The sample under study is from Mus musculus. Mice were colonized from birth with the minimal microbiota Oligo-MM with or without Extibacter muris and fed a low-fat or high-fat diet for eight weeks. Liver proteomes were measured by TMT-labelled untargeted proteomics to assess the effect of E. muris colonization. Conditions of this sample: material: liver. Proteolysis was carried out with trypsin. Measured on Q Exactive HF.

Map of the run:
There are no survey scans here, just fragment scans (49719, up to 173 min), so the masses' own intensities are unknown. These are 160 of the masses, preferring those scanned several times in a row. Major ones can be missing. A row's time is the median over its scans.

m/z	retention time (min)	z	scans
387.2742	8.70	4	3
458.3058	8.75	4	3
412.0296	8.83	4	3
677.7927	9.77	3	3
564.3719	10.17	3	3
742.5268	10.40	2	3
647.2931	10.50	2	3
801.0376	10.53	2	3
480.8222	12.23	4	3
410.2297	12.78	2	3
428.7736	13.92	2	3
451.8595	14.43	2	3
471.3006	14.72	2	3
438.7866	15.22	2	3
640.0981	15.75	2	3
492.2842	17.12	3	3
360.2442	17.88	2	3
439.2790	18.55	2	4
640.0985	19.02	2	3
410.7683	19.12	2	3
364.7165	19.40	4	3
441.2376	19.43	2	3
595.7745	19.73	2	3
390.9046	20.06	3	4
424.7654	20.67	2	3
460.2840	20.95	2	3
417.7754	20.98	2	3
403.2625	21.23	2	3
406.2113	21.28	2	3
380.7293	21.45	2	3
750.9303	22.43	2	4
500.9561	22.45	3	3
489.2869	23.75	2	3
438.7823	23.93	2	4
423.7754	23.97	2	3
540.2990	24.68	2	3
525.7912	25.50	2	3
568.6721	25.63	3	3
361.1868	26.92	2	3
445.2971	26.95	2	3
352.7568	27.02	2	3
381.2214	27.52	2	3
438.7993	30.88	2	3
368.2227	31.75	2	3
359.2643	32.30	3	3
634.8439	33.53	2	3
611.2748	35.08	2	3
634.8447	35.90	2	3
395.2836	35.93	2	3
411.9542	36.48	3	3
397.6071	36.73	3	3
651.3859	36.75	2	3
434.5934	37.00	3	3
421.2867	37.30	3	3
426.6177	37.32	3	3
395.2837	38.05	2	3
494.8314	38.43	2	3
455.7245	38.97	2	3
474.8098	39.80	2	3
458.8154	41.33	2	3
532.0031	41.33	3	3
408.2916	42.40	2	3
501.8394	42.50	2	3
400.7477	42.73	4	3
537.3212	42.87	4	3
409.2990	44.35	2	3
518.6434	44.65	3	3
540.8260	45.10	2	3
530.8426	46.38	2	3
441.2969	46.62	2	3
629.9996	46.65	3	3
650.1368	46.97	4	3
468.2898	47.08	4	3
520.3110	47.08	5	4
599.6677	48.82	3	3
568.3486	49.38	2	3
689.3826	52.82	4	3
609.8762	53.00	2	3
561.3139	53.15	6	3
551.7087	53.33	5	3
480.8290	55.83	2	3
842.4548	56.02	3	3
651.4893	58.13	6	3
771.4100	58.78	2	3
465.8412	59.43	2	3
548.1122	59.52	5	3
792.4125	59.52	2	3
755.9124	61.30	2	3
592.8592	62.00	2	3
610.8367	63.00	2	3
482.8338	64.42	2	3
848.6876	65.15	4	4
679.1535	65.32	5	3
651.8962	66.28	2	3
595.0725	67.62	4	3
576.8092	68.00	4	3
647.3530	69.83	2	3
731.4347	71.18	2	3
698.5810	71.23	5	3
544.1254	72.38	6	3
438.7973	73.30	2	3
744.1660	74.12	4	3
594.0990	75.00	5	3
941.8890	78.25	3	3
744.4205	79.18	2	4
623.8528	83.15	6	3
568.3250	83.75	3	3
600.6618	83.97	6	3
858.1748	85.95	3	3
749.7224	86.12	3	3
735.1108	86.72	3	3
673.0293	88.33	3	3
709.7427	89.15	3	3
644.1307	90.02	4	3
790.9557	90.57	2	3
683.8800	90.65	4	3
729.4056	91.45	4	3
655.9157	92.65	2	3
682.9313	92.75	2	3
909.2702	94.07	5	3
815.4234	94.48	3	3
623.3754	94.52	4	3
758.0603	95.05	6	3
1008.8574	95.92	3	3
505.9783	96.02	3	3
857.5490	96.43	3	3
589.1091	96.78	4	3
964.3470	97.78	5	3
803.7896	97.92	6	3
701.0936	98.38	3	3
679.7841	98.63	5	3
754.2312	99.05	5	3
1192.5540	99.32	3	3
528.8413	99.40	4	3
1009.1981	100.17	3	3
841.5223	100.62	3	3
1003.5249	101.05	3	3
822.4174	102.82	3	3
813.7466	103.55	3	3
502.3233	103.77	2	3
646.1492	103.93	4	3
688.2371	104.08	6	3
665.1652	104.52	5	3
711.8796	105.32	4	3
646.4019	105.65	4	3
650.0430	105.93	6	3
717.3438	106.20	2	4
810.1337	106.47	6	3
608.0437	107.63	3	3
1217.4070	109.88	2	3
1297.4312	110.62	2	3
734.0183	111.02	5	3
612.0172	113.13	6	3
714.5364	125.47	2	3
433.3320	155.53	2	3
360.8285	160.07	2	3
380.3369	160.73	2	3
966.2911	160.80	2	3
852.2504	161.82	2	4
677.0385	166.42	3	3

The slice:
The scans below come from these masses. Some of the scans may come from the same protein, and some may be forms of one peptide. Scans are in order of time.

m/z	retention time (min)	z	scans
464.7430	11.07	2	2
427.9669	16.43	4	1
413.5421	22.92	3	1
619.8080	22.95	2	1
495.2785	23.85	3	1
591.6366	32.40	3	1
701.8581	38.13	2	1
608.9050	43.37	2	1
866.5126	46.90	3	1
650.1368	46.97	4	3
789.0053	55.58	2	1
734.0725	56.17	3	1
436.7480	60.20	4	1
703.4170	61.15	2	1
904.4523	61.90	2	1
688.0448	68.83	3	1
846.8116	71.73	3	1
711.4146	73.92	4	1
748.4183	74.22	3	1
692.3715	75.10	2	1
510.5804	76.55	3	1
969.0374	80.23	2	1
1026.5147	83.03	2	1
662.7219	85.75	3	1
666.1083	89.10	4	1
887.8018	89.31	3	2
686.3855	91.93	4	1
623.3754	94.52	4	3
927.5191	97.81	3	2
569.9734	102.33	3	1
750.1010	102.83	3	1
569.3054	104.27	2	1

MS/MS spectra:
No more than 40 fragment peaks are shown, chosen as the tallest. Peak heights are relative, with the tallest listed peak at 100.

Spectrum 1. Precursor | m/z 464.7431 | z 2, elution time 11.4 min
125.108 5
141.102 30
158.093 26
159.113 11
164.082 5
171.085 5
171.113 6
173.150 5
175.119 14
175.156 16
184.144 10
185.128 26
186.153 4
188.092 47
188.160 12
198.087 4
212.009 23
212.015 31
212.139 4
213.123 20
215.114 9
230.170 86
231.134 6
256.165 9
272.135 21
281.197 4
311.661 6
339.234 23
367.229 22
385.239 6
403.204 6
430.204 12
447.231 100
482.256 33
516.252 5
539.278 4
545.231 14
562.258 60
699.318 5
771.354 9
Rank 1: [TMT6plex]-HN[Deamidated]GTGGR [very likely, 95%]
Source protein: Peptidyl-prolyl cis-trans isomerase A (Ppia, P17742) (or a close relative)
Fragment matches:
175.119	y1
447.231	y5
562.258	y6
367.229	b1
482.256	b2
539.278	b3
158.093	y1-NH3
215.114	y2-NH3
272.135	y3-NH3
430.204	y5-NH3
545.231	y6-NH3
311.661	b4-H2O^2
339.234	a1
230.170	tag ion

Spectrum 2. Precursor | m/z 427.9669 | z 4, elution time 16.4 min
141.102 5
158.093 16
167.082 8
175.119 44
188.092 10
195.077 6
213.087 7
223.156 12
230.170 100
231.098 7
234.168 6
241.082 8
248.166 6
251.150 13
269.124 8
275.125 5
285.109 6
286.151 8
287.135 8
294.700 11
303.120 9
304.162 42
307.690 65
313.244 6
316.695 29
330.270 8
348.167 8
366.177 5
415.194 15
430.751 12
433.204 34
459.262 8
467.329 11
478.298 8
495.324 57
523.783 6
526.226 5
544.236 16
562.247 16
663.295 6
Rank 1: [TMT6plex]-KHHLDGETEEER [toss-up, 55%] / K[TMT6plex]HHLDGETEEER [toss-up, 40%]
The site of the modification is ambiguous.
Source protein: Glutathione S-transferase Mu 1 (Gstm1, P10649)
Fragment matches (first sequence):
175.119	y1
304.162	y2
433.204	y3
562.247	y4
663.295	y5
495.324	b2
248.166	b2^2
316.695	b3^2
430.751	b5^2
459.262	b6^2
523.783	b7^2
158.093	y1-NH3
286.151	y2-H2O
287.135	y2-NH3
415.194	y3-H2O
544.236	y4-H2O
478.298	b2-NH3
307.690	b3-H2O^2
330.270	a1
467.329	a2
213.087	internal-ET-H2O
223.156	internal-HL-CO
231.098	internal-ET
251.150	internal-HL
275.125	internal-HH
366.177	internal-HLD
230.170	tag ion

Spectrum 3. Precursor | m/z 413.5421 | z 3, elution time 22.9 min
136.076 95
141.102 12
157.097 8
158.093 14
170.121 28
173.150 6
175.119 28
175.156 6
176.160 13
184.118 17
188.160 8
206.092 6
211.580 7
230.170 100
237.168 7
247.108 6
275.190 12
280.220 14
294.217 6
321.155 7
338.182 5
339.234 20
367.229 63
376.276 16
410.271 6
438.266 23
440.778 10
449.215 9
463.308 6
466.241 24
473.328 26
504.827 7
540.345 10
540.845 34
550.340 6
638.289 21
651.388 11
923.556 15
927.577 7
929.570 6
Rank 1: [TMT6plex]-HAYGDQYR [near certain, 99%]
Source protein: Isocitrate dehydrogenase [NADP] cytoplasmic (Idh1, O88844)
Fragment matches:
175.119	y1
338.182	y2
466.241	y3
638.289	y5
367.229	b1
184.118	b1^2
438.266	b2
158.093	y1-NH3
321.155	y2-NH3
449.215	y3-NH3
339.234	a1
410.271	a2
136.076	immonium Y
230.170	tag ion

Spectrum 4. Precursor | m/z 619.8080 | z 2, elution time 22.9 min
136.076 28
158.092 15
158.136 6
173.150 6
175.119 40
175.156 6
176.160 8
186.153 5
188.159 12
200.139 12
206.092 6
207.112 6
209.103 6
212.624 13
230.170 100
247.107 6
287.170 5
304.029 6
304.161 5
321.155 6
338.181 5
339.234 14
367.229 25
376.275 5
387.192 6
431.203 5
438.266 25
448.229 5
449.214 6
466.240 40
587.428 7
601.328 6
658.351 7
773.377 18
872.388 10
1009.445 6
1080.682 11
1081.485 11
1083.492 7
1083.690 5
Same neutral mass as scan 3, at another charge and at about the same time. The peaks in common include that scan's b1, b2, y1, y2 and y3.
Rank 1: [TMT6plex]-HAYGDQYR [near certain, 99%]
Source protein: Isocitrate dehydrogenase [NADP] cytoplasmic (Idh1, O88844)
Fragment matches:
175.119	y1
338.181	y2
466.240	y3
872.388	y7
367.229	b1
438.266	b2
601.328	b3
658.351	b4
773.377	b5
387.192	b5^2
158.092	y1-NH3
321.155	y2-NH3
448.229	y3-H2O
449.214	y3-NH3
339.234	a1
136.076	immonium Y
230.170	tag ion

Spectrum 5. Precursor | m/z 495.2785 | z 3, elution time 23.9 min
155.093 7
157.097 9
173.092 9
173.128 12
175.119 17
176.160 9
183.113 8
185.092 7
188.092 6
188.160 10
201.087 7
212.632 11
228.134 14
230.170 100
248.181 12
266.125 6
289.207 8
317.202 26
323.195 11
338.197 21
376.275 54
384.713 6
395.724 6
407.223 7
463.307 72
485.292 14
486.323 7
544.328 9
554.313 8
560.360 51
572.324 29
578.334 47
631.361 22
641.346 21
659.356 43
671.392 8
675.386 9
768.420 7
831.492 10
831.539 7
Rank 1: [TMT6plex]-SPASSHQPSK[TMT6plex] [near certain, 99%]
Source protein: GRIP and coiled-coil domain-containing protein 2 (Gcc2, Q8CHG3)
Fragment matches:
376.275	y1
463.307	y2
560.360	y3
317.202	b1
485.292	b3
572.324	b4
659.356	b5
671.392	y4-NH3
554.313	b4-H2O
641.346	b5-H2O
289.207	a1
544.328	a4
631.361	a5
157.097	internal-PS-CO
185.092	internal-PS
266.125	internal-HQ
230.170	tag ion

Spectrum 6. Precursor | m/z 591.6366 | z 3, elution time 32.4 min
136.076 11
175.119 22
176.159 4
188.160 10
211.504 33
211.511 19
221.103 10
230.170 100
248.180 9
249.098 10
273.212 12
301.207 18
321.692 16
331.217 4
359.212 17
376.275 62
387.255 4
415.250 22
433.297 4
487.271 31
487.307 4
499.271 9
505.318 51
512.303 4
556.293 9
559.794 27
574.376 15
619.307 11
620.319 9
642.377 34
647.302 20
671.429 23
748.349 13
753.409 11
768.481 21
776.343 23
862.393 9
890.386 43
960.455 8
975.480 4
Rank 1: [TMT6plex]-EQC[Carbamidomethyl]ENLQHEK[TMT6plex] [near certain, 99%]
Source protein: GRIP and coiled-coil domain-containing protein 2 (Gcc2, Q8CHG3)
Fragment matches:
376.275	y1
505.318	y2
642.377	y3
321.692	y3^2
359.212	b1
487.271	b2
647.302	b3
776.343	b4
890.386	b5
487.307	y2-H2O
753.409	y4-NH3
331.217	a1
619.307	a3
748.349	a4
862.393	a5
230.170	tag ion

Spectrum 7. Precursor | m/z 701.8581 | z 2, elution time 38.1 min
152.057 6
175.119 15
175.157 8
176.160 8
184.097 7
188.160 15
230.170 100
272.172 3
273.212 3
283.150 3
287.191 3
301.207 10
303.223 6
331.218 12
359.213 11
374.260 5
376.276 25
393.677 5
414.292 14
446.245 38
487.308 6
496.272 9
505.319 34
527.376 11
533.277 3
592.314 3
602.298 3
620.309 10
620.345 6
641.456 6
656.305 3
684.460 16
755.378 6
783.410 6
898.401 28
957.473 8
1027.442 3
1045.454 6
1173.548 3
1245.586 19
Rank 1: [TMT6plex]-TDSSYDEK[TMT6plex] [near certain, 99%]
Source protein: Glutathione S-transferase Mu 1 (Gstm1, P10649)
Fragment matches:
376.276	y1
505.319	y2
620.345	y3
783.410	y4
957.473	y6
331.218	b1
446.245	b2
533.277	b3
620.309	b4
898.401	b6
1027.442	b7
487.308	y2-H2O
602.298	b4-H2O
303.223	a1
592.314	a4
230.170	tag ion

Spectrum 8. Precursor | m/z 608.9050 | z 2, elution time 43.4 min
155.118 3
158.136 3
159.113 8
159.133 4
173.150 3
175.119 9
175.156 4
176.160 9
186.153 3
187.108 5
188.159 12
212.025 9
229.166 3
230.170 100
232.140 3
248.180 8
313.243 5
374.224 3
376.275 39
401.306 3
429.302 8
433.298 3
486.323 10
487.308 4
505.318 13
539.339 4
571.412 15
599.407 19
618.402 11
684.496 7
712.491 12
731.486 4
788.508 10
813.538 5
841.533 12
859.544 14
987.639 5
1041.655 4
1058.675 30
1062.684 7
Rank 1: [TMT6plex]-KAGLLEK[TMT6plex] [likely, 65%] / K[TMT6plex]AGLLEK[TMT6plex] [long shot, 25%]
The site of the modification is ambiguous.
Source protein: Arginase-1 (Arg1, Q61176)
Fragment matches (first sequence):
376.275	y1
505.318	y2
618.402	y3
731.486	y4
788.508	y5
859.544	y6
429.302	b2
486.323	b3
599.407	b4
712.491	b5
841.533	b6
487.308	y2-H2O
401.306	a2
571.412	a4
684.496	a5
813.538	a6
230.170	tag ion

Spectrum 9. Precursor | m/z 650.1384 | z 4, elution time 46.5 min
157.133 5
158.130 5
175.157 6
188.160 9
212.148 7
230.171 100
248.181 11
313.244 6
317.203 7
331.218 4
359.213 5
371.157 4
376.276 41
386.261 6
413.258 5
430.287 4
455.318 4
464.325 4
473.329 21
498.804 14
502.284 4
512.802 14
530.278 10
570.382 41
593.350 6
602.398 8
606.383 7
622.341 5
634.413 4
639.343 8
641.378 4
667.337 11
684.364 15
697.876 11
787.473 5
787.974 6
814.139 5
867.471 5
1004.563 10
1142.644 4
Rank 1: [TMT6plex]-EGNHK[TMT6plex]PGTDYLK[TMT6plex]PPK[TMT6plex] [near certain, 99%]
Source protein: Arginase-1 (Arg1, Q61176)
Fragment matches:
376.276	y1
473.329	y2
570.382	y3
464.325	y4^2
602.398	y6^2
787.473	y10^2
359.213	b1
530.278	b3
667.337	b4
512.802	b5^2
697.876	b9^2
455.318	y2-H2O
331.218	a1
502.284	a3
639.343	a4
371.157	internal-PGTD
634.413	internal-YLK[TMT6plex]
230.171	tag ion
787.974	y10^2 M+1

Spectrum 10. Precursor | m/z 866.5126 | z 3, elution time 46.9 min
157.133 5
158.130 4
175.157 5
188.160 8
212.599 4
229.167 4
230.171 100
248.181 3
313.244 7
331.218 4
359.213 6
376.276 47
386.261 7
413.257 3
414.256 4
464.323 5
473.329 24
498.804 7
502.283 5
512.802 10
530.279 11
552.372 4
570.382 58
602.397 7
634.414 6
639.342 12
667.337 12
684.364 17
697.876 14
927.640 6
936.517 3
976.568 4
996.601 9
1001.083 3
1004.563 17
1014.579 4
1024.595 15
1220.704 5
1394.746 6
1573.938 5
Same neutral mass as scan 9, at another charge and at about the same time. Recurring here: scan 9's b4, b5^2, b9^2, y1, y2, y3, y4^2 and y6^2.
Rank 1: [TMT6plex]-EGNHK[TMT6plex]PGTDYLK[TMT6plex]PPK[TMT6plex] [near certain, 99%]
Source protein: Arginase-1 (Arg1, Q61176)
Fragment matches:
376.276	y1
473.329	y2
570.382	y3
927.640	y4
464.323	y4^2
602.397	y6^2
1573.938	y10
359.213	b1
530.279	b3
667.337	b4
1024.595	b5
512.802	b5^2
1394.746	b9
697.876	b9^2
1014.579	b12^2
552.372	y3-H2O
331.218	a1
502.283	a3
639.342	a4
996.601	a5
634.414	internal-YLK[TMT6plex]
230.171	tag ion

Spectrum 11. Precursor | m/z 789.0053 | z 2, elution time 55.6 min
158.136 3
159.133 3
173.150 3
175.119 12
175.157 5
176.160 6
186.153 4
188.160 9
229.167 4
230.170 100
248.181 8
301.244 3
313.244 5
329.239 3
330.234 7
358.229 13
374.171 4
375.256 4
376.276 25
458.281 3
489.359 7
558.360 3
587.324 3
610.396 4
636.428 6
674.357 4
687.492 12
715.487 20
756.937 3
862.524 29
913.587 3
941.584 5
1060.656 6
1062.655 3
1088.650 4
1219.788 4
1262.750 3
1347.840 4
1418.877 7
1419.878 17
Rank 1: [TMT6plex]-QK[TMT6plex]PEFLK[TMT6plex] [near certain, 99%]
Source protein: Glutathione S-transferase Mu 1 (Gstm1, P10649) (or a close relative)
Fragment matches:
376.276	y1
489.359	y2
636.428	y3
862.524	y5
1219.788	y6
610.396	y6^2
358.229	b1
715.487	b2
941.584	b4
1088.650	b5
330.234	a1
687.492	a2
913.587	a4
1060.656	a5
374.171	internal-PEF
230.170	tag ion

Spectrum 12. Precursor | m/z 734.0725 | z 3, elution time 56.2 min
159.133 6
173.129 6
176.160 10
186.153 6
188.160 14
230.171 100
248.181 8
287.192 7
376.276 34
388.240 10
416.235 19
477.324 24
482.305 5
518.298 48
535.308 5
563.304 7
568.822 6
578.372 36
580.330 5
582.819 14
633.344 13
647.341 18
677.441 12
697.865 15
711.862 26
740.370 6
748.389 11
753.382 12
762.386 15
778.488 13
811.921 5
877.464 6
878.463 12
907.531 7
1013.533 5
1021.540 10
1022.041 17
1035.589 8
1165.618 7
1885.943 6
Rank 1: [TMT6plex]-GEFK[TMT6plex]DEEETVTTK[TMT6plex] [near certain, 99%]
Source protein: Clathrin interactor 1 (Clint1, Q99KN9)
Fragment matches:
376.276	y1
477.324	y2
578.372	y3
677.441	y4
778.488	y5
907.531	y6
1165.618	y8
287.192	b1
416.235	b2
563.304	b3
1035.589	b5
518.298	b5^2
582.819	b6^2
647.341	b7^2
711.862	b8^2
762.386	b9^2
811.921	b10^2
753.382	b9-H2O^2
388.240	a2
535.308	a3
230.171	tag ion

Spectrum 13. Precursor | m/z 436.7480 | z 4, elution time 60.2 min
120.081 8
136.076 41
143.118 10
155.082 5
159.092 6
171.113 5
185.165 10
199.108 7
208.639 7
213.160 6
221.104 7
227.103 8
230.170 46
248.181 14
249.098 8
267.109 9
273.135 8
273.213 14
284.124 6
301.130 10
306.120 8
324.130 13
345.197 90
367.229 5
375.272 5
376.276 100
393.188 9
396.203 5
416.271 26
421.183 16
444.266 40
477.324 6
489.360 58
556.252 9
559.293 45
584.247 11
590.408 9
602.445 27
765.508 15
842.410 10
Rank 1: [TMT6plex]-DVDPGEHYIIK[TMT6plex] [near certain, 99%]
Source protein: Arginase-1 (Arg1, Q61176)
Fragment matches:
376.276	y1
489.360	y2
602.445	y3
765.508	y4
345.197	b1
444.266	b2
559.293	b3
842.410	b6
416.271	a2
155.082	internal-PG
249.098	internal-EH-H2O
267.109	internal-EH
273.135	internal-HY-CO
284.124	internal-PGE
301.130	internal-HY
306.120	internal-GEH-H2O
324.130	internal-GEH
421.183	internal-PGEH
584.247	internal-PGEHY
136.076	immonium Y
230.170	tag ion

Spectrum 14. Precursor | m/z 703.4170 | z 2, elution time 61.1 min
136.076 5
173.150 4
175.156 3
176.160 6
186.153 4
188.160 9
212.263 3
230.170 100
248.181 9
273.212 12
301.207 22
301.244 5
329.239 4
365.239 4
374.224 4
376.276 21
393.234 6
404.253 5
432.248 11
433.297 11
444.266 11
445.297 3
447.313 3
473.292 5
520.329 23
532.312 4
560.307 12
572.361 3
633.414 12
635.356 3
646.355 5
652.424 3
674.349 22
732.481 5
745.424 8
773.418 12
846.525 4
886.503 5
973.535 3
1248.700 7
Rank 1: [TMT6plex]-AMQNVLSGK[TMT6plex] [near certain, 99%]
Source protein: NADH dehydrogenase [ubiquinone] 1 alpha subcomplex subunit 2 (Ndufa2, Q9CQ75)
Fragment matches:
376.276	y1
433.297	y2
520.329	y3
633.414	y4
732.481	y5
846.525	y6
301.207	b1
432.248	b2
560.307	b3
674.349	b4
773.418	b5
886.503	b6
973.535	b7
273.212	a1
404.253	a2
532.312	a3
646.355	a4
745.424	a5
230.170	tag ion

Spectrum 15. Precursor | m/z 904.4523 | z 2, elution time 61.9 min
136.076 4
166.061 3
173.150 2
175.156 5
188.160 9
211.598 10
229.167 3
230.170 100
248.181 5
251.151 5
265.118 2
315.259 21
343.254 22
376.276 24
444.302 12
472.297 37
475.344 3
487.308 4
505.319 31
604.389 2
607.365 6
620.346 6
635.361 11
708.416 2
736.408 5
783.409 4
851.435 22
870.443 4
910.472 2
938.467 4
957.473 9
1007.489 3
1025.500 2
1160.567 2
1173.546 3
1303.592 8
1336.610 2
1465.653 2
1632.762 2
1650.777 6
Compared with scan 7, this peptide measures about 405.19 Da heavier. The peaks in common include that scan's y1, y2, y3, y4 and y6. Moved by the same mass: scan 7's b1 to 736.408 (b4 here), b2 to 851.435 (b5 here), b3 to 938.467 (b6 here), b4 to 1025.500 (b7 here), b6 to 1303.592 (b9 here).
Rank 1: [TMT6plex]-LEYTDSSYDEK[TMT6plex] [near certain, 99%]
Source protein: Glutathione S-transferase Mu 1 (Gstm1, P10649)
Fragment matches:
376.276	y1
505.319	y2
620.346	y3
783.409	y4
870.443	y5
957.473	y6
1173.546	y8
1336.610	y9
1465.653	y10
343.254	b1
472.297	b2
635.361	b3
736.408	b4
851.435	b5
938.467	b6
1025.500	b7
1303.592	b9
487.308	y2-H2O
1007.489	b7-H2O
315.259	a1
444.302	a2
607.365	a3
708.416	a4
910.472	a6
265.118	internal-YT
136.076	immonium Y
230.170	tag ion

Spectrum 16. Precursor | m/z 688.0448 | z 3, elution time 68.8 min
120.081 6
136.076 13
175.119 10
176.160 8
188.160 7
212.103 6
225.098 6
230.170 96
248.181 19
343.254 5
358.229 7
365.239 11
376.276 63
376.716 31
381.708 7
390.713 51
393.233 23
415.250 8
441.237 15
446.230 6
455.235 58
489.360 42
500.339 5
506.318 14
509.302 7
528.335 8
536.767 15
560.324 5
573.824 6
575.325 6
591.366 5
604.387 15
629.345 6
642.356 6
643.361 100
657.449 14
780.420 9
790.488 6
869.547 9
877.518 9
Rank 1: [TMT6plex]-QGIDHEYLSSVDLK[TMT6plex] [near certain, 99%]
Source protein: Peroxisomal sarcosine oxidase (Pipox, Q9D826)
Fragment matches:
376.276	y1
489.360	y2
604.387	y3
790.488	y5
877.518	y6
358.229	b1
415.250	b2
528.335	b3
643.361	b4
780.420	b5
390.713	b5^2
455.235	b6^2
536.767	b7^2
381.708	b5-H2O^2
446.230	b6-H2O^2
500.339	a3
136.076	immonium Y
230.170	tag ion

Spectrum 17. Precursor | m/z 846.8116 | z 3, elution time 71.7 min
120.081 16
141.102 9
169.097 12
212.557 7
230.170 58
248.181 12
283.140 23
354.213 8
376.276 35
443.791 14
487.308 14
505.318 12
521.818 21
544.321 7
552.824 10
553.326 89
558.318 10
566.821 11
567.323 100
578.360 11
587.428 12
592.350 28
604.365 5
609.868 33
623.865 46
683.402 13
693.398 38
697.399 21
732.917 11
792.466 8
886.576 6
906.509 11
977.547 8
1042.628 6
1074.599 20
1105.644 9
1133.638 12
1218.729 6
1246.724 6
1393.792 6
Rank 1: [TMT6plex]-K[TMT6plex]LGESC[Carbamidomethyl]IFAPANVTSEK[TMT6plex] [near certain, 99%]
Source protein: 3-hydroxyacyl-CoA dehydrogenase type-2 (Hsd17b10, O08756)
Fragment matches:
376.276	y1
505.318	y2
592.350	y3
693.398	y4
792.466	y5
906.509	y6
977.547	y7
1074.599	y8
587.428	b1
886.576	b4
443.791	b4^2
487.308	b5^2
1133.638	b6
567.323	b6^2
1246.724	b7
623.865	b7^2
1393.792	b8
697.399	b8^2
732.917	b9^2
558.318	b6-H2O^2
1105.644	a6
1218.729	a7
141.102	internal-AP-CO
169.097	internal-AP
283.140	internal-PAN
120.081	immonium F
230.170	tag ion

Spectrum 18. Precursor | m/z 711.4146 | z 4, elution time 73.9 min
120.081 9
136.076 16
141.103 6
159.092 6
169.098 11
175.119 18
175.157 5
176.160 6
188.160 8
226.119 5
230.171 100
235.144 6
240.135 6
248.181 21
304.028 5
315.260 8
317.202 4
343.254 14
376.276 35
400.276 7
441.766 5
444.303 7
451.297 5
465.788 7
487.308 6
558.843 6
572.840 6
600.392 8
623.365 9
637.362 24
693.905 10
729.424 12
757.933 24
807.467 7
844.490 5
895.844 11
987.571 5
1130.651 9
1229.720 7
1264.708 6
Rank 1: [TMT6plex]-SVGK[TMT6plex]ANEELAGVVAEVQK[TMT6plex]NGR [near certain, 99%]
Source protein: Arginase-1 (Arg1, Q61176)
Fragment matches:
175.119	y1
465.788	y6^2
1130.651	y8
1229.720	y9
317.202	b1
451.297	b5^2
572.840	b7^2
637.362	b8^2
693.905	b9^2
729.424	b10^2
757.933	b11^2
807.467	b12^2
230.171	tag ion

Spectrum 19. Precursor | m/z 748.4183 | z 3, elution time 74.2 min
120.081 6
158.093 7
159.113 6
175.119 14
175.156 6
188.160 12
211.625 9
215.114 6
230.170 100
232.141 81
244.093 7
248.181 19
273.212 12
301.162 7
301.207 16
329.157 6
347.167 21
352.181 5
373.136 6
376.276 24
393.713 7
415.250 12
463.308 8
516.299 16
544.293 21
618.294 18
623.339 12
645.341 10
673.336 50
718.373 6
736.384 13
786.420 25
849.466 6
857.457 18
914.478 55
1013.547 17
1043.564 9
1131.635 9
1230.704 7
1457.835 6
Rank 1: [TMT6plex]-ANEELAGVVAEVQK[TMT6plex]N[Deamidated]GR [near certain, 99%]
Source protein: Arginase-1 (Arg1, Q61176)
Fragment matches:
175.119	y1
232.141	y2
347.167	y3
1131.635	y8
1230.704	y9
1457.835	y12
301.207	b1
415.250	b2
544.293	b3
673.336	b4
786.420	b5
857.457	b6
914.478	b7
1013.547	b8
158.093	y1-NH3
215.114	y2-NH3
329.157	y3-H2O
1043.564	y7-NH3
273.212	a1
516.299	a3
645.341	a4
244.093	internal-NE
373.136	internal-NEE
230.170	tag ion

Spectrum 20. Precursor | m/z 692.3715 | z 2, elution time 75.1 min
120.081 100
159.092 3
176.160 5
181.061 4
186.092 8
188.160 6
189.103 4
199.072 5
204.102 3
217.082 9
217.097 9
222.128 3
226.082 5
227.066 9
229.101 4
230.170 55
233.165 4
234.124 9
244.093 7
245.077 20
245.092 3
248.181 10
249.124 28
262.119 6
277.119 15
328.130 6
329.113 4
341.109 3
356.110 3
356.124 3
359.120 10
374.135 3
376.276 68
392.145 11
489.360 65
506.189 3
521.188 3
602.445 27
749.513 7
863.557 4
Rank 1: FEDENFILK[TMT6plex] [near certain, 99%]
Source protein: Peptidyl-prolyl cis-trans isomerase A (Ppia, P17742)
Fragment matches:
376.276	y1
489.360	y2
602.445	y3
749.513	y4
863.557	y5
277.119	b2
392.145	b3
521.188	b4
374.135	b3-H2O
249.124	a2
217.082	internal-ED-CO
226.082	internal-EN-H2O
227.066	internal-ED-H2O
234.124	internal-NF-CO
244.093	internal-EN
245.077	internal-ED
262.119	internal-NF
341.109	internal-DEN-H2O
359.120	internal-DEN
506.189	internal-DENF
120.081	immonium F
230.170	tag ion

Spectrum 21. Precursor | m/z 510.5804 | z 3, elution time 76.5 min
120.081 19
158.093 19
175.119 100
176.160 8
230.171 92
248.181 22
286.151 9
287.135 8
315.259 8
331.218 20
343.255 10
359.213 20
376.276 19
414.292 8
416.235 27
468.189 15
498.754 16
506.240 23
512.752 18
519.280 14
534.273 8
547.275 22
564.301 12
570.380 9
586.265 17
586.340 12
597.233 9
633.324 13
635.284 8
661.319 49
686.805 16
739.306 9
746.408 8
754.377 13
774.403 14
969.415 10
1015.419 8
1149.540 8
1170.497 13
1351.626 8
Rank 1: [TMT6plex]-EGMNIVEAMER plus a sodium ion in place of a proton (+21.982 Da), site not determined [very likely, 90%]
Source protein: Peptidyl-prolyl cis-trans isomerase A (Ppia, P17742)
Fragment matches:
175.119	y1
506.240	y4
586.265	y10^2
359.213	b1
416.235	b2
547.275	b3
661.319	b4
774.403	b5
158.093	y1-NH3
286.151	y2-H2O
287.135	y2-NH3
739.306	y6-NH3
331.218	a1
519.280	a3
633.324	a4
746.408	a5
230.171	tag ion

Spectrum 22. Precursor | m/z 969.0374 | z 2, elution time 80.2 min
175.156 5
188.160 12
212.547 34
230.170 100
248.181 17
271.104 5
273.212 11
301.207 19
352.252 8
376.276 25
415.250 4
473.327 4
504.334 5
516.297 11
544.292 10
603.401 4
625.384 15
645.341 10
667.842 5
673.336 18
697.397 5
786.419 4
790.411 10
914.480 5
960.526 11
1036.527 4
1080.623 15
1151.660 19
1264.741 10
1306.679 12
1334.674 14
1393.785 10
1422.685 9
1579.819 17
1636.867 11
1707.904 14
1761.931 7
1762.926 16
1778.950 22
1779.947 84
Against scan 19, the neutral mass is about 306.17 Da lighter. The peaks in common include that scan's b1, b2, b3, b4, b5 and b7. Moved by the same mass: that scan's y12 to 1151.660 (y9 here).
Rank 1: [TMT6plex]-ANEELAGVVAEVQK[TMT6plex] plus a sodium ion in place of a proton (+21.982 Da), site not determined [very likely, 90%]
Source protein: Arginase-1 (Arg1, Q61176)
Fragment matches:
376.276	y1
504.334	y2
603.401	y3
1080.623	y8
1151.660	y9
1264.741	y10
1393.785	y11
697.397	y11^2
1636.867	y13
301.207	b1
415.250	b2
544.292	b3
673.336	b4
786.419	b5
914.480	b7
1334.674	b11
273.212	a1
516.297	a3
645.341	a4
1306.679	a11
960.526	prec-NH3^2
230.170	tag ion

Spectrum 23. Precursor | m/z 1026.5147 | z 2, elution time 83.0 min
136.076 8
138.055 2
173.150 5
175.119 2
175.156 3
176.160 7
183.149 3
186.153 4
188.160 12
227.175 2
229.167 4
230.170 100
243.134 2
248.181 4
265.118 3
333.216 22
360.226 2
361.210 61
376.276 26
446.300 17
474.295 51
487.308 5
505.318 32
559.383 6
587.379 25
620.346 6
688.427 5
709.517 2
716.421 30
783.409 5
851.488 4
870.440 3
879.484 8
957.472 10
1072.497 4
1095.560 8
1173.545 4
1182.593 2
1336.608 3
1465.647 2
Against scan 15, this peptide measures about 244.12 Da heavier. The peaks in common include that scan's y2, y3, y4, y5, y6, y8, y9 and y10. Moved by the same mass: that scan's b1 to 587.379 (b3 here), b2 to 716.421 (b4 here), b3 to 879.484 (b5 here), b5 to 1095.560 (b7 here), b6 to 1182.593 (b8 here).
Rank 1: [TMT6plex]-MLLEYTDSSYDEK[TMT6plex] [near certain, 99%]
Source protein: Glutathione S-transferase Mu 1 (Gstm1, P10649)
Fragment matches:
376.276	y1
505.318	y2
620.346	y3
783.409	y4
870.440	y5
957.472	y6
1072.497	y7
1173.545	y8
1336.608	y9
1465.647	y10
361.210	b1
474.295	b2
587.379	b3
716.421	b4
879.484	b5
1095.560	b7
1182.593	b8
487.308	y2-H2O
333.216	a1
446.300	a2
559.383	a3
688.427	a4
851.488	a5
227.175	internal-LL
243.134	internal-LE
265.118	internal-YT
136.076	immonium Y
230.170	tag ion

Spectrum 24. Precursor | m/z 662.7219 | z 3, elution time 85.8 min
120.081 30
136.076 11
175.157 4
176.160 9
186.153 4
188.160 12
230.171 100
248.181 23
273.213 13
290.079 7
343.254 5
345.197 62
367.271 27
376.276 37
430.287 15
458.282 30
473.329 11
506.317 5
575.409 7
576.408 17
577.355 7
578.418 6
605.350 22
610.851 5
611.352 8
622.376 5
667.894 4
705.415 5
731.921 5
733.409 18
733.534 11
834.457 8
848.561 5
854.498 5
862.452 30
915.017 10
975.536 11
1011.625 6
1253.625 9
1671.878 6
Rank 1: [TMT6plex]-DIFQEIYDK[TMT6plex]K[TMT6plex] [near certain, 99%]
Source protein: Isocitrate dehydrogenase [NADP] cytoplasmic (Idh1, O88844)
Fragment matches:
376.276	y1
733.534	y2
367.271	y2^2
848.561	y3
1011.625	y4
506.317	y4^2
345.197	b1
458.282	b2
605.350	b3
733.409	b4
862.452	b5
975.536	b6
1253.625	b8
430.287	a2
577.355	a3
705.415	a4
834.457	a5
120.081	immonium F
136.076	immonium Y
230.171	tag ion

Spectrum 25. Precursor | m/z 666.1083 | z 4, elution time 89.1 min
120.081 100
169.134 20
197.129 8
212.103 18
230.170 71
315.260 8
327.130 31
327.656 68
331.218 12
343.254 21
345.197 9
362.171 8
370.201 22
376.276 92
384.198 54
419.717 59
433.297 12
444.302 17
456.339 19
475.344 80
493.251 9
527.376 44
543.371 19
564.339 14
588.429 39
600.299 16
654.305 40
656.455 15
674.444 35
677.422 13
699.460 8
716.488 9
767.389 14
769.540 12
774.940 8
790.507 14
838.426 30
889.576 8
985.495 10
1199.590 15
Rank 1: [TMT6plex]-DHGDLAFVDVPNDSSFQIVK[TMT6plex] [very likely, 90%]
Source protein: Arginase-1 (Arg1, Q61176)
Fragment matches:
376.276	y1
475.344	y2
588.429	y3
716.488	y4
345.197	b1
654.305	b4
327.656	b4^2
767.389	b5
384.198	b5^2
838.426	b6
419.717	b6^2
985.495	b7
493.251	b7^2
1199.590	b9
600.299	b9^2
699.460	y4-NH3
169.134	internal-VP-CO
197.129	internal-VP
212.103	internal-PN
327.130	internal-PND
362.171	internal-FVD
120.081	immonium F
230.170	tag ion
Likely co-fragmented peptide: [TMT6plex]-TLVLLMGK[TMT6plex] (2+), giving y2 433.297, b2 444.302, b3 543.371, y3 564.339, b4 656.455, y4 677.422, b5 769.540, y5 790.507, y6 889.576

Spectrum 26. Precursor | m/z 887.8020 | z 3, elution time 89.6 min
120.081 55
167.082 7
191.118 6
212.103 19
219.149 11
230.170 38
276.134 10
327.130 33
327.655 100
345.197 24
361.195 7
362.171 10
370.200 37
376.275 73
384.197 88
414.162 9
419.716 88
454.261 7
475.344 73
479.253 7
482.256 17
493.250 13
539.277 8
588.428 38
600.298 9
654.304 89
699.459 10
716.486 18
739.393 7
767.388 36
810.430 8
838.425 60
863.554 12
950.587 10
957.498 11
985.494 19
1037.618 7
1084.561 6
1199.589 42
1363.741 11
The same neutral mass as scan 25, in a different charge state and at about the same time. Shared peaks include that scan's b7, b7^2, b9, b9^2, y1, y2, y3 and y4.
Rank 1: [TMT6plex]-DHGDLAFVDVPNDSSFQIVK[TMT6plex] [near certain, 99%]
Source protein: Arginase-1 (Arg1, Q61176)
Fragment matches:
376.275	y1
475.344	y2
588.428	y3
716.486	y4
863.554	y5
950.587	y6
1037.618	y7
1363.741	y10
345.197	b1
482.256	b2
539.277	b3
654.304	b4
327.655	b4^2
767.388	b5
384.197	b5^2
838.425	b6
419.716	b6^2
985.494	b7
493.250	b7^2
1084.561	b8
1199.589	b9
600.298	b9^2
699.459	y4-NH3
454.261	a2
739.393	a5
810.430	a6
957.498	a7
212.103	internal-PN
276.134	internal-FQ
327.130	internal-PND
362.171	internal-FVD
414.162	internal-PNDS
120.081	immonium F
230.170	tag ion

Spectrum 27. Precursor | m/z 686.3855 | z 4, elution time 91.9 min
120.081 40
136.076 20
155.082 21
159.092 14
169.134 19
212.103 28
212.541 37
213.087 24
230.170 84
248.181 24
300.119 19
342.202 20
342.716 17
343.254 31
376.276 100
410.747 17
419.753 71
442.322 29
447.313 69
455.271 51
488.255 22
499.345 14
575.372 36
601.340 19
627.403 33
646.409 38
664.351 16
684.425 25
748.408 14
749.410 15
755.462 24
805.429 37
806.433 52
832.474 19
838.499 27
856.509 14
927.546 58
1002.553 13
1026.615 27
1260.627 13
Rank 1: [TMT6plex]-LVGQGATAVLLDVPDSEGESQAK[TMT6plex] [very likely, 90%]
Source protein: 3-hydroxyacyl-CoA dehydrogenase type-2 (Hsd17b10, O08756)
Fragment matches:
376.276	y1
447.313	y2
575.372	y3
343.254	b1
442.322	b2
499.345	b3
627.403	b4
684.425	b5
755.462	b6
856.509	b7
927.546	b8
1026.615	b9
838.499	b7-H2O
300.119	internal-PDS
342.202	internal-LLD
230.170	tag ion

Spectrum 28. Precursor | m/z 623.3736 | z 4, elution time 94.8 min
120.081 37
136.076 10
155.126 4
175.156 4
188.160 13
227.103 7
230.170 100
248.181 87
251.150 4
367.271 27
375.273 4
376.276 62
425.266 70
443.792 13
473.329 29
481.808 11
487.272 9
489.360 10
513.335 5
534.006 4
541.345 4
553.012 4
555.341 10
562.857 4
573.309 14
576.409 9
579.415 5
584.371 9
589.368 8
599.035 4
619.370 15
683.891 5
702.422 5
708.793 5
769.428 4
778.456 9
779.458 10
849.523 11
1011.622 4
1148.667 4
Relative to scan 24, this peptide measures about 504.32 Da heavier. Shared peaks include scan 24's y1, y2^2 and y4. Shifted by that mass: that scan's b1 to 849.523 (b3 here).
Rank 1: [TMT6plex]-FK[TMT6plex]DIFQEIYDK[TMT6plex]K[TMT6plex] [near certain, 99%]
Source protein: Isocitrate dehydrogenase [NADP] cytoplasmic (Idh1, O88844)
Fragment matches:
376.276	y1
367.271	y2^2
1011.622	y4
562.857	y5^2
849.523	b3
425.266	b3^2
481.808	b4^2
555.341	b5^2
619.370	b6^2
683.891	b7^2
120.081	immonium F
136.076	immonium Y
230.170	tag ion

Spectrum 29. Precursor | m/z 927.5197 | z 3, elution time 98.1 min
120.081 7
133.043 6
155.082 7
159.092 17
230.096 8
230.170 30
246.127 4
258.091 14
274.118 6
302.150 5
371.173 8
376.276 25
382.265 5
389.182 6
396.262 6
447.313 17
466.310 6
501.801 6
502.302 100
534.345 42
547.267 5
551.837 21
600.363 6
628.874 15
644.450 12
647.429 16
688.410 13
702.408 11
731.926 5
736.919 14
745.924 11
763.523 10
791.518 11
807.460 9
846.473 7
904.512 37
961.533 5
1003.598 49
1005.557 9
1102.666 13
Rank 1: [TMT6plex]-GK[TMT6plex]FPDVPGFSWVTPC[Carbamidomethyl]ISAK[TMT6plex] [near certain, 99%]
Source protein: Arginase-1 (Arg1, Q61176)
Fragment matches:
376.276	y1
447.313	y2
534.345	y3
647.429	y4
807.460	y5
904.512	y6
1005.557	y7
644.450	b2
791.518	b3
396.262	b3^2
1003.598	b5
502.302	b5^2
1102.666	b6
551.837	b6^2
600.363	b7^2
628.874	b8^2
702.408	b9^2
745.924	b10^2
736.919	b10-H2O^2
763.523	a3
155.082	internal-PG
230.096	internal-PC[Carbamidomethyl]-CO
258.091	internal-PC[Carbamidomethyl]
274.118	internal-SW
302.150	internal-PGF
371.173	internal-PC[Carbamidomethyl]I
389.182	internal-PGFS
120.081	immonium F
133.043	immonium C(cam)
159.092	immonium W
230.170	tag ion

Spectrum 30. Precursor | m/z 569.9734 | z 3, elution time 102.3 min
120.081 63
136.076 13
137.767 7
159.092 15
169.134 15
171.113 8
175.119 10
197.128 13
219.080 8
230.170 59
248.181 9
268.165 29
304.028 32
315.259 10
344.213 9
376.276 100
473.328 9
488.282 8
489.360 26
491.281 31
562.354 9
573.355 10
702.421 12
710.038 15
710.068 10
Rank 1: unassigned

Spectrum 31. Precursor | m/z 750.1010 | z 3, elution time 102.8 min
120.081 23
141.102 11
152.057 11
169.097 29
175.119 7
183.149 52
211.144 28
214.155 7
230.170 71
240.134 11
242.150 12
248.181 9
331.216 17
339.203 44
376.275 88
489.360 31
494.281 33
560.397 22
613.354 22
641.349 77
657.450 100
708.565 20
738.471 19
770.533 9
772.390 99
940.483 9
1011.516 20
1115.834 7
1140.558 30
Rank 1: [TMT6plex]-TYFMPAAEPLQLPAIK[TMT6plex] [near certain, 99%]
Source protein: Vitamin D-binding protein (Gc, P21614)
Fragment matches:
376.275	y1
489.360	y2
560.397	y3
657.450	y4
770.533	y5
331.216	b1
494.281	b2
641.349	b3
772.390	b4
940.483	b6
1011.516	b7
1140.558	b8
613.354	a3
141.102	internal-PA-CO
169.097	internal-PA
183.149	internal-PL-CO
211.144	internal-PL
214.155	internal-LQ-CO
240.134	internal-PAA
242.150	internal-LQ
339.203	internal-PLQ
120.081	immonium F
230.170	tag ion

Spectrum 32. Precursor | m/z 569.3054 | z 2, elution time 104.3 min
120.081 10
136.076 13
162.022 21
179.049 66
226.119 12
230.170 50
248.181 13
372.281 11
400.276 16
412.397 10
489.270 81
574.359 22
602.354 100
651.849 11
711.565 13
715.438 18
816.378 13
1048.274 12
Rank 1: [TMT6plex]-MQLIMLC[Carbamidomethyl] [very likely, 95%]
Source protein: Glutathione S-transferase Mu 1 (Gstm1, P10649)
Fragment matches:
179.049	y1
489.270	b2
602.354	b3
715.438	b4
574.359	a3
230.170	tag ion

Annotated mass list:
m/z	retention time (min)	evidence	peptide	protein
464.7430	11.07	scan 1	[TMT6plex]-HN[Deamidated]GTGGR	Ppia (or a close relative)
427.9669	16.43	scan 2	[TMT6plex]-KHHLDGETEEER (site uncertain)	Gstm1
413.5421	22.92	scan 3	[TMT6plex]-HAYGDQYR	Idh1
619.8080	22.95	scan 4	[TMT6plex]-HAYGDQYR	Idh1
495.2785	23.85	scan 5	[TMT6plex]-SPASSHQPSK[TMT6plex]	Gcc2
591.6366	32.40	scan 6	[TMT6plex]-EQC[Carbamidomethyl]ENLQHEK[TMT6plex]	Gcc2
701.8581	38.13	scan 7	[TMT6plex]-TDSSYDEK[TMT6plex]	Gstm1
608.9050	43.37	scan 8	[TMT6plex]-KAGLLEK[TMT6plex] (site uncertain)	Arg1
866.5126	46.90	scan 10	[TMT6plex]-EGNHK[TMT6plex]PGTDYLK[TMT6plex]PPK[TMT6plex]	Arg1
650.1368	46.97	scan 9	[TMT6plex]-EGNHK[TMT6plex]PGTDYLK[TMT6plex]PPK[TMT6plex]	Arg1
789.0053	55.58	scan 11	[TMT6plex]-QK[TMT6plex]PEFLK[TMT6plex]	Gstm1 (or a close relative)
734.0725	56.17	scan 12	[TMT6plex]-GEFK[TMT6plex]DEEETVTTK[TMT6plex]	Clint1
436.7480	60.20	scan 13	[TMT6plex]-DVDPGEHYIIK[TMT6plex]	Arg1
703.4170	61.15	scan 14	[TMT6plex]-AMQNVLSGK[TMT6plex]	Ndufa2
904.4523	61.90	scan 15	[TMT6plex]-LEYTDSSYDEK[TMT6plex]	Gstm1
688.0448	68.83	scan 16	[TMT6plex]-QGIDHEYLSSVDLK[TMT6plex]	Pipox
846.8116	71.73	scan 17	[TMT6plex]-K[TMT6plex]LGESC[Carbamidomethyl]IFAPANVTSEK[TMT6plex]	Hsd17b10
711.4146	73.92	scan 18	[TMT6plex]-SVGK[TMT6plex]ANEELAGVVAEVQK[TMT6plex]NGR	Arg1
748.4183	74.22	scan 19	[TMT6plex]-ANEELAGVVAEVQK[TMT6plex]N[Deamidated]GR	Arg1
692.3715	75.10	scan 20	FEDENFILK[TMT6plex]	Ppia
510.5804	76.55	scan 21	[TMT6plex]-EGMNIVEAMER with a sodium ion in place of a proton (+21.982 Da) (unlocalised)	Ppia
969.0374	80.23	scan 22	[TMT6plex]-ANEELAGVVAEVQK[TMT6plex] with a sodium ion in place of a proton (+21.982 Da); the site is not settled	Arg1
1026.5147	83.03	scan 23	[TMT6plex]-MLLEYTDSSYDEK[TMT6plex]	Gstm1
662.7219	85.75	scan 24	[TMT6plex]-DIFQEIYDK[TMT6plex]K[TMT6plex]	Idh1
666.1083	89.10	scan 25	[TMT6plex]-DHGDLAFVDVPNDSSFQIVK[TMT6plex]	Arg1
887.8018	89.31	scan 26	[TMT6plex]-DHGDLAFVDVPNDSSFQIVK[TMT6plex]	Arg1
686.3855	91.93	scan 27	[TMT6plex]-LVGQGATAVLLDVPDSEGESQAK[TMT6plex]	Hsd17b10
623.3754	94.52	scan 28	[TMT6plex]-FK[TMT6plex]DIFQEIYDK[TMT6plex]K[TMT6plex]	Idh1
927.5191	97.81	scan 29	[TMT6plex]-GK[TMT6plex]FPDVPGFSWVTPC[Carbamidomethyl]ISAK[TMT6plex]	Arg1
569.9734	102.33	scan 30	unknown	-
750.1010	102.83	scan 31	[TMT6plex]-TYFMPAAEPLQLPAIK[TMT6plex]	Gc
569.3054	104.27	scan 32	[TMT6plex]-MQLIMLC[Carbamidomethyl]	Gstm1

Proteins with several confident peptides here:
- Scans 1, 20 and 21: 3 peptides of Peptidyl-prolyl cis-trans isomerase A (Ppia, P17742). These scans cover residues 70-76, 83-91 and 134-144 of its 164 residues. 1 of the peptides could also come from a close relative.
- Scans 2, 7, 11, 15, 23 and 32: 6 peptides of Glutathione S-transferase Mu 1 (Gstm1, P10649). These scans cover residues 19-31, 83-94, 109-115 and 123-129 of its 218 residues. 1 of the peptides could also come from a close relative.
- Scans 3, 4, 24 and 28: 3 peptides of Isocitrate dehydrogenase [NADP] cytoplasmic (Idh1, O88844). These scans cover residues 133-140 and 223-234 of its 414 residues.
- Scans 5 and 6: 2 peptides of GRIP and coiled-coil domain-containing protein 2 (Gcc2, Q8CHG3). These scans cover residues 459-468 and 1475-1484 of its 1680 residues.
- Scans 8, 9, 10, 13, 18, 19, 22, 25, 26 and 29: 8 peptides of Arginase-1 (Arg1, Q61176). These scans cover residues 33-39, 49-68, 72-92, 154-172, 181-191 and 309-323 of its 323 residues.
- Scans 17 and 27: 2 peptides of 3-hydroxyacyl-CoA dehydrogenase type-2 (Hsd17b10, O08756). These scans cover residues 30-69 of its 261 residues.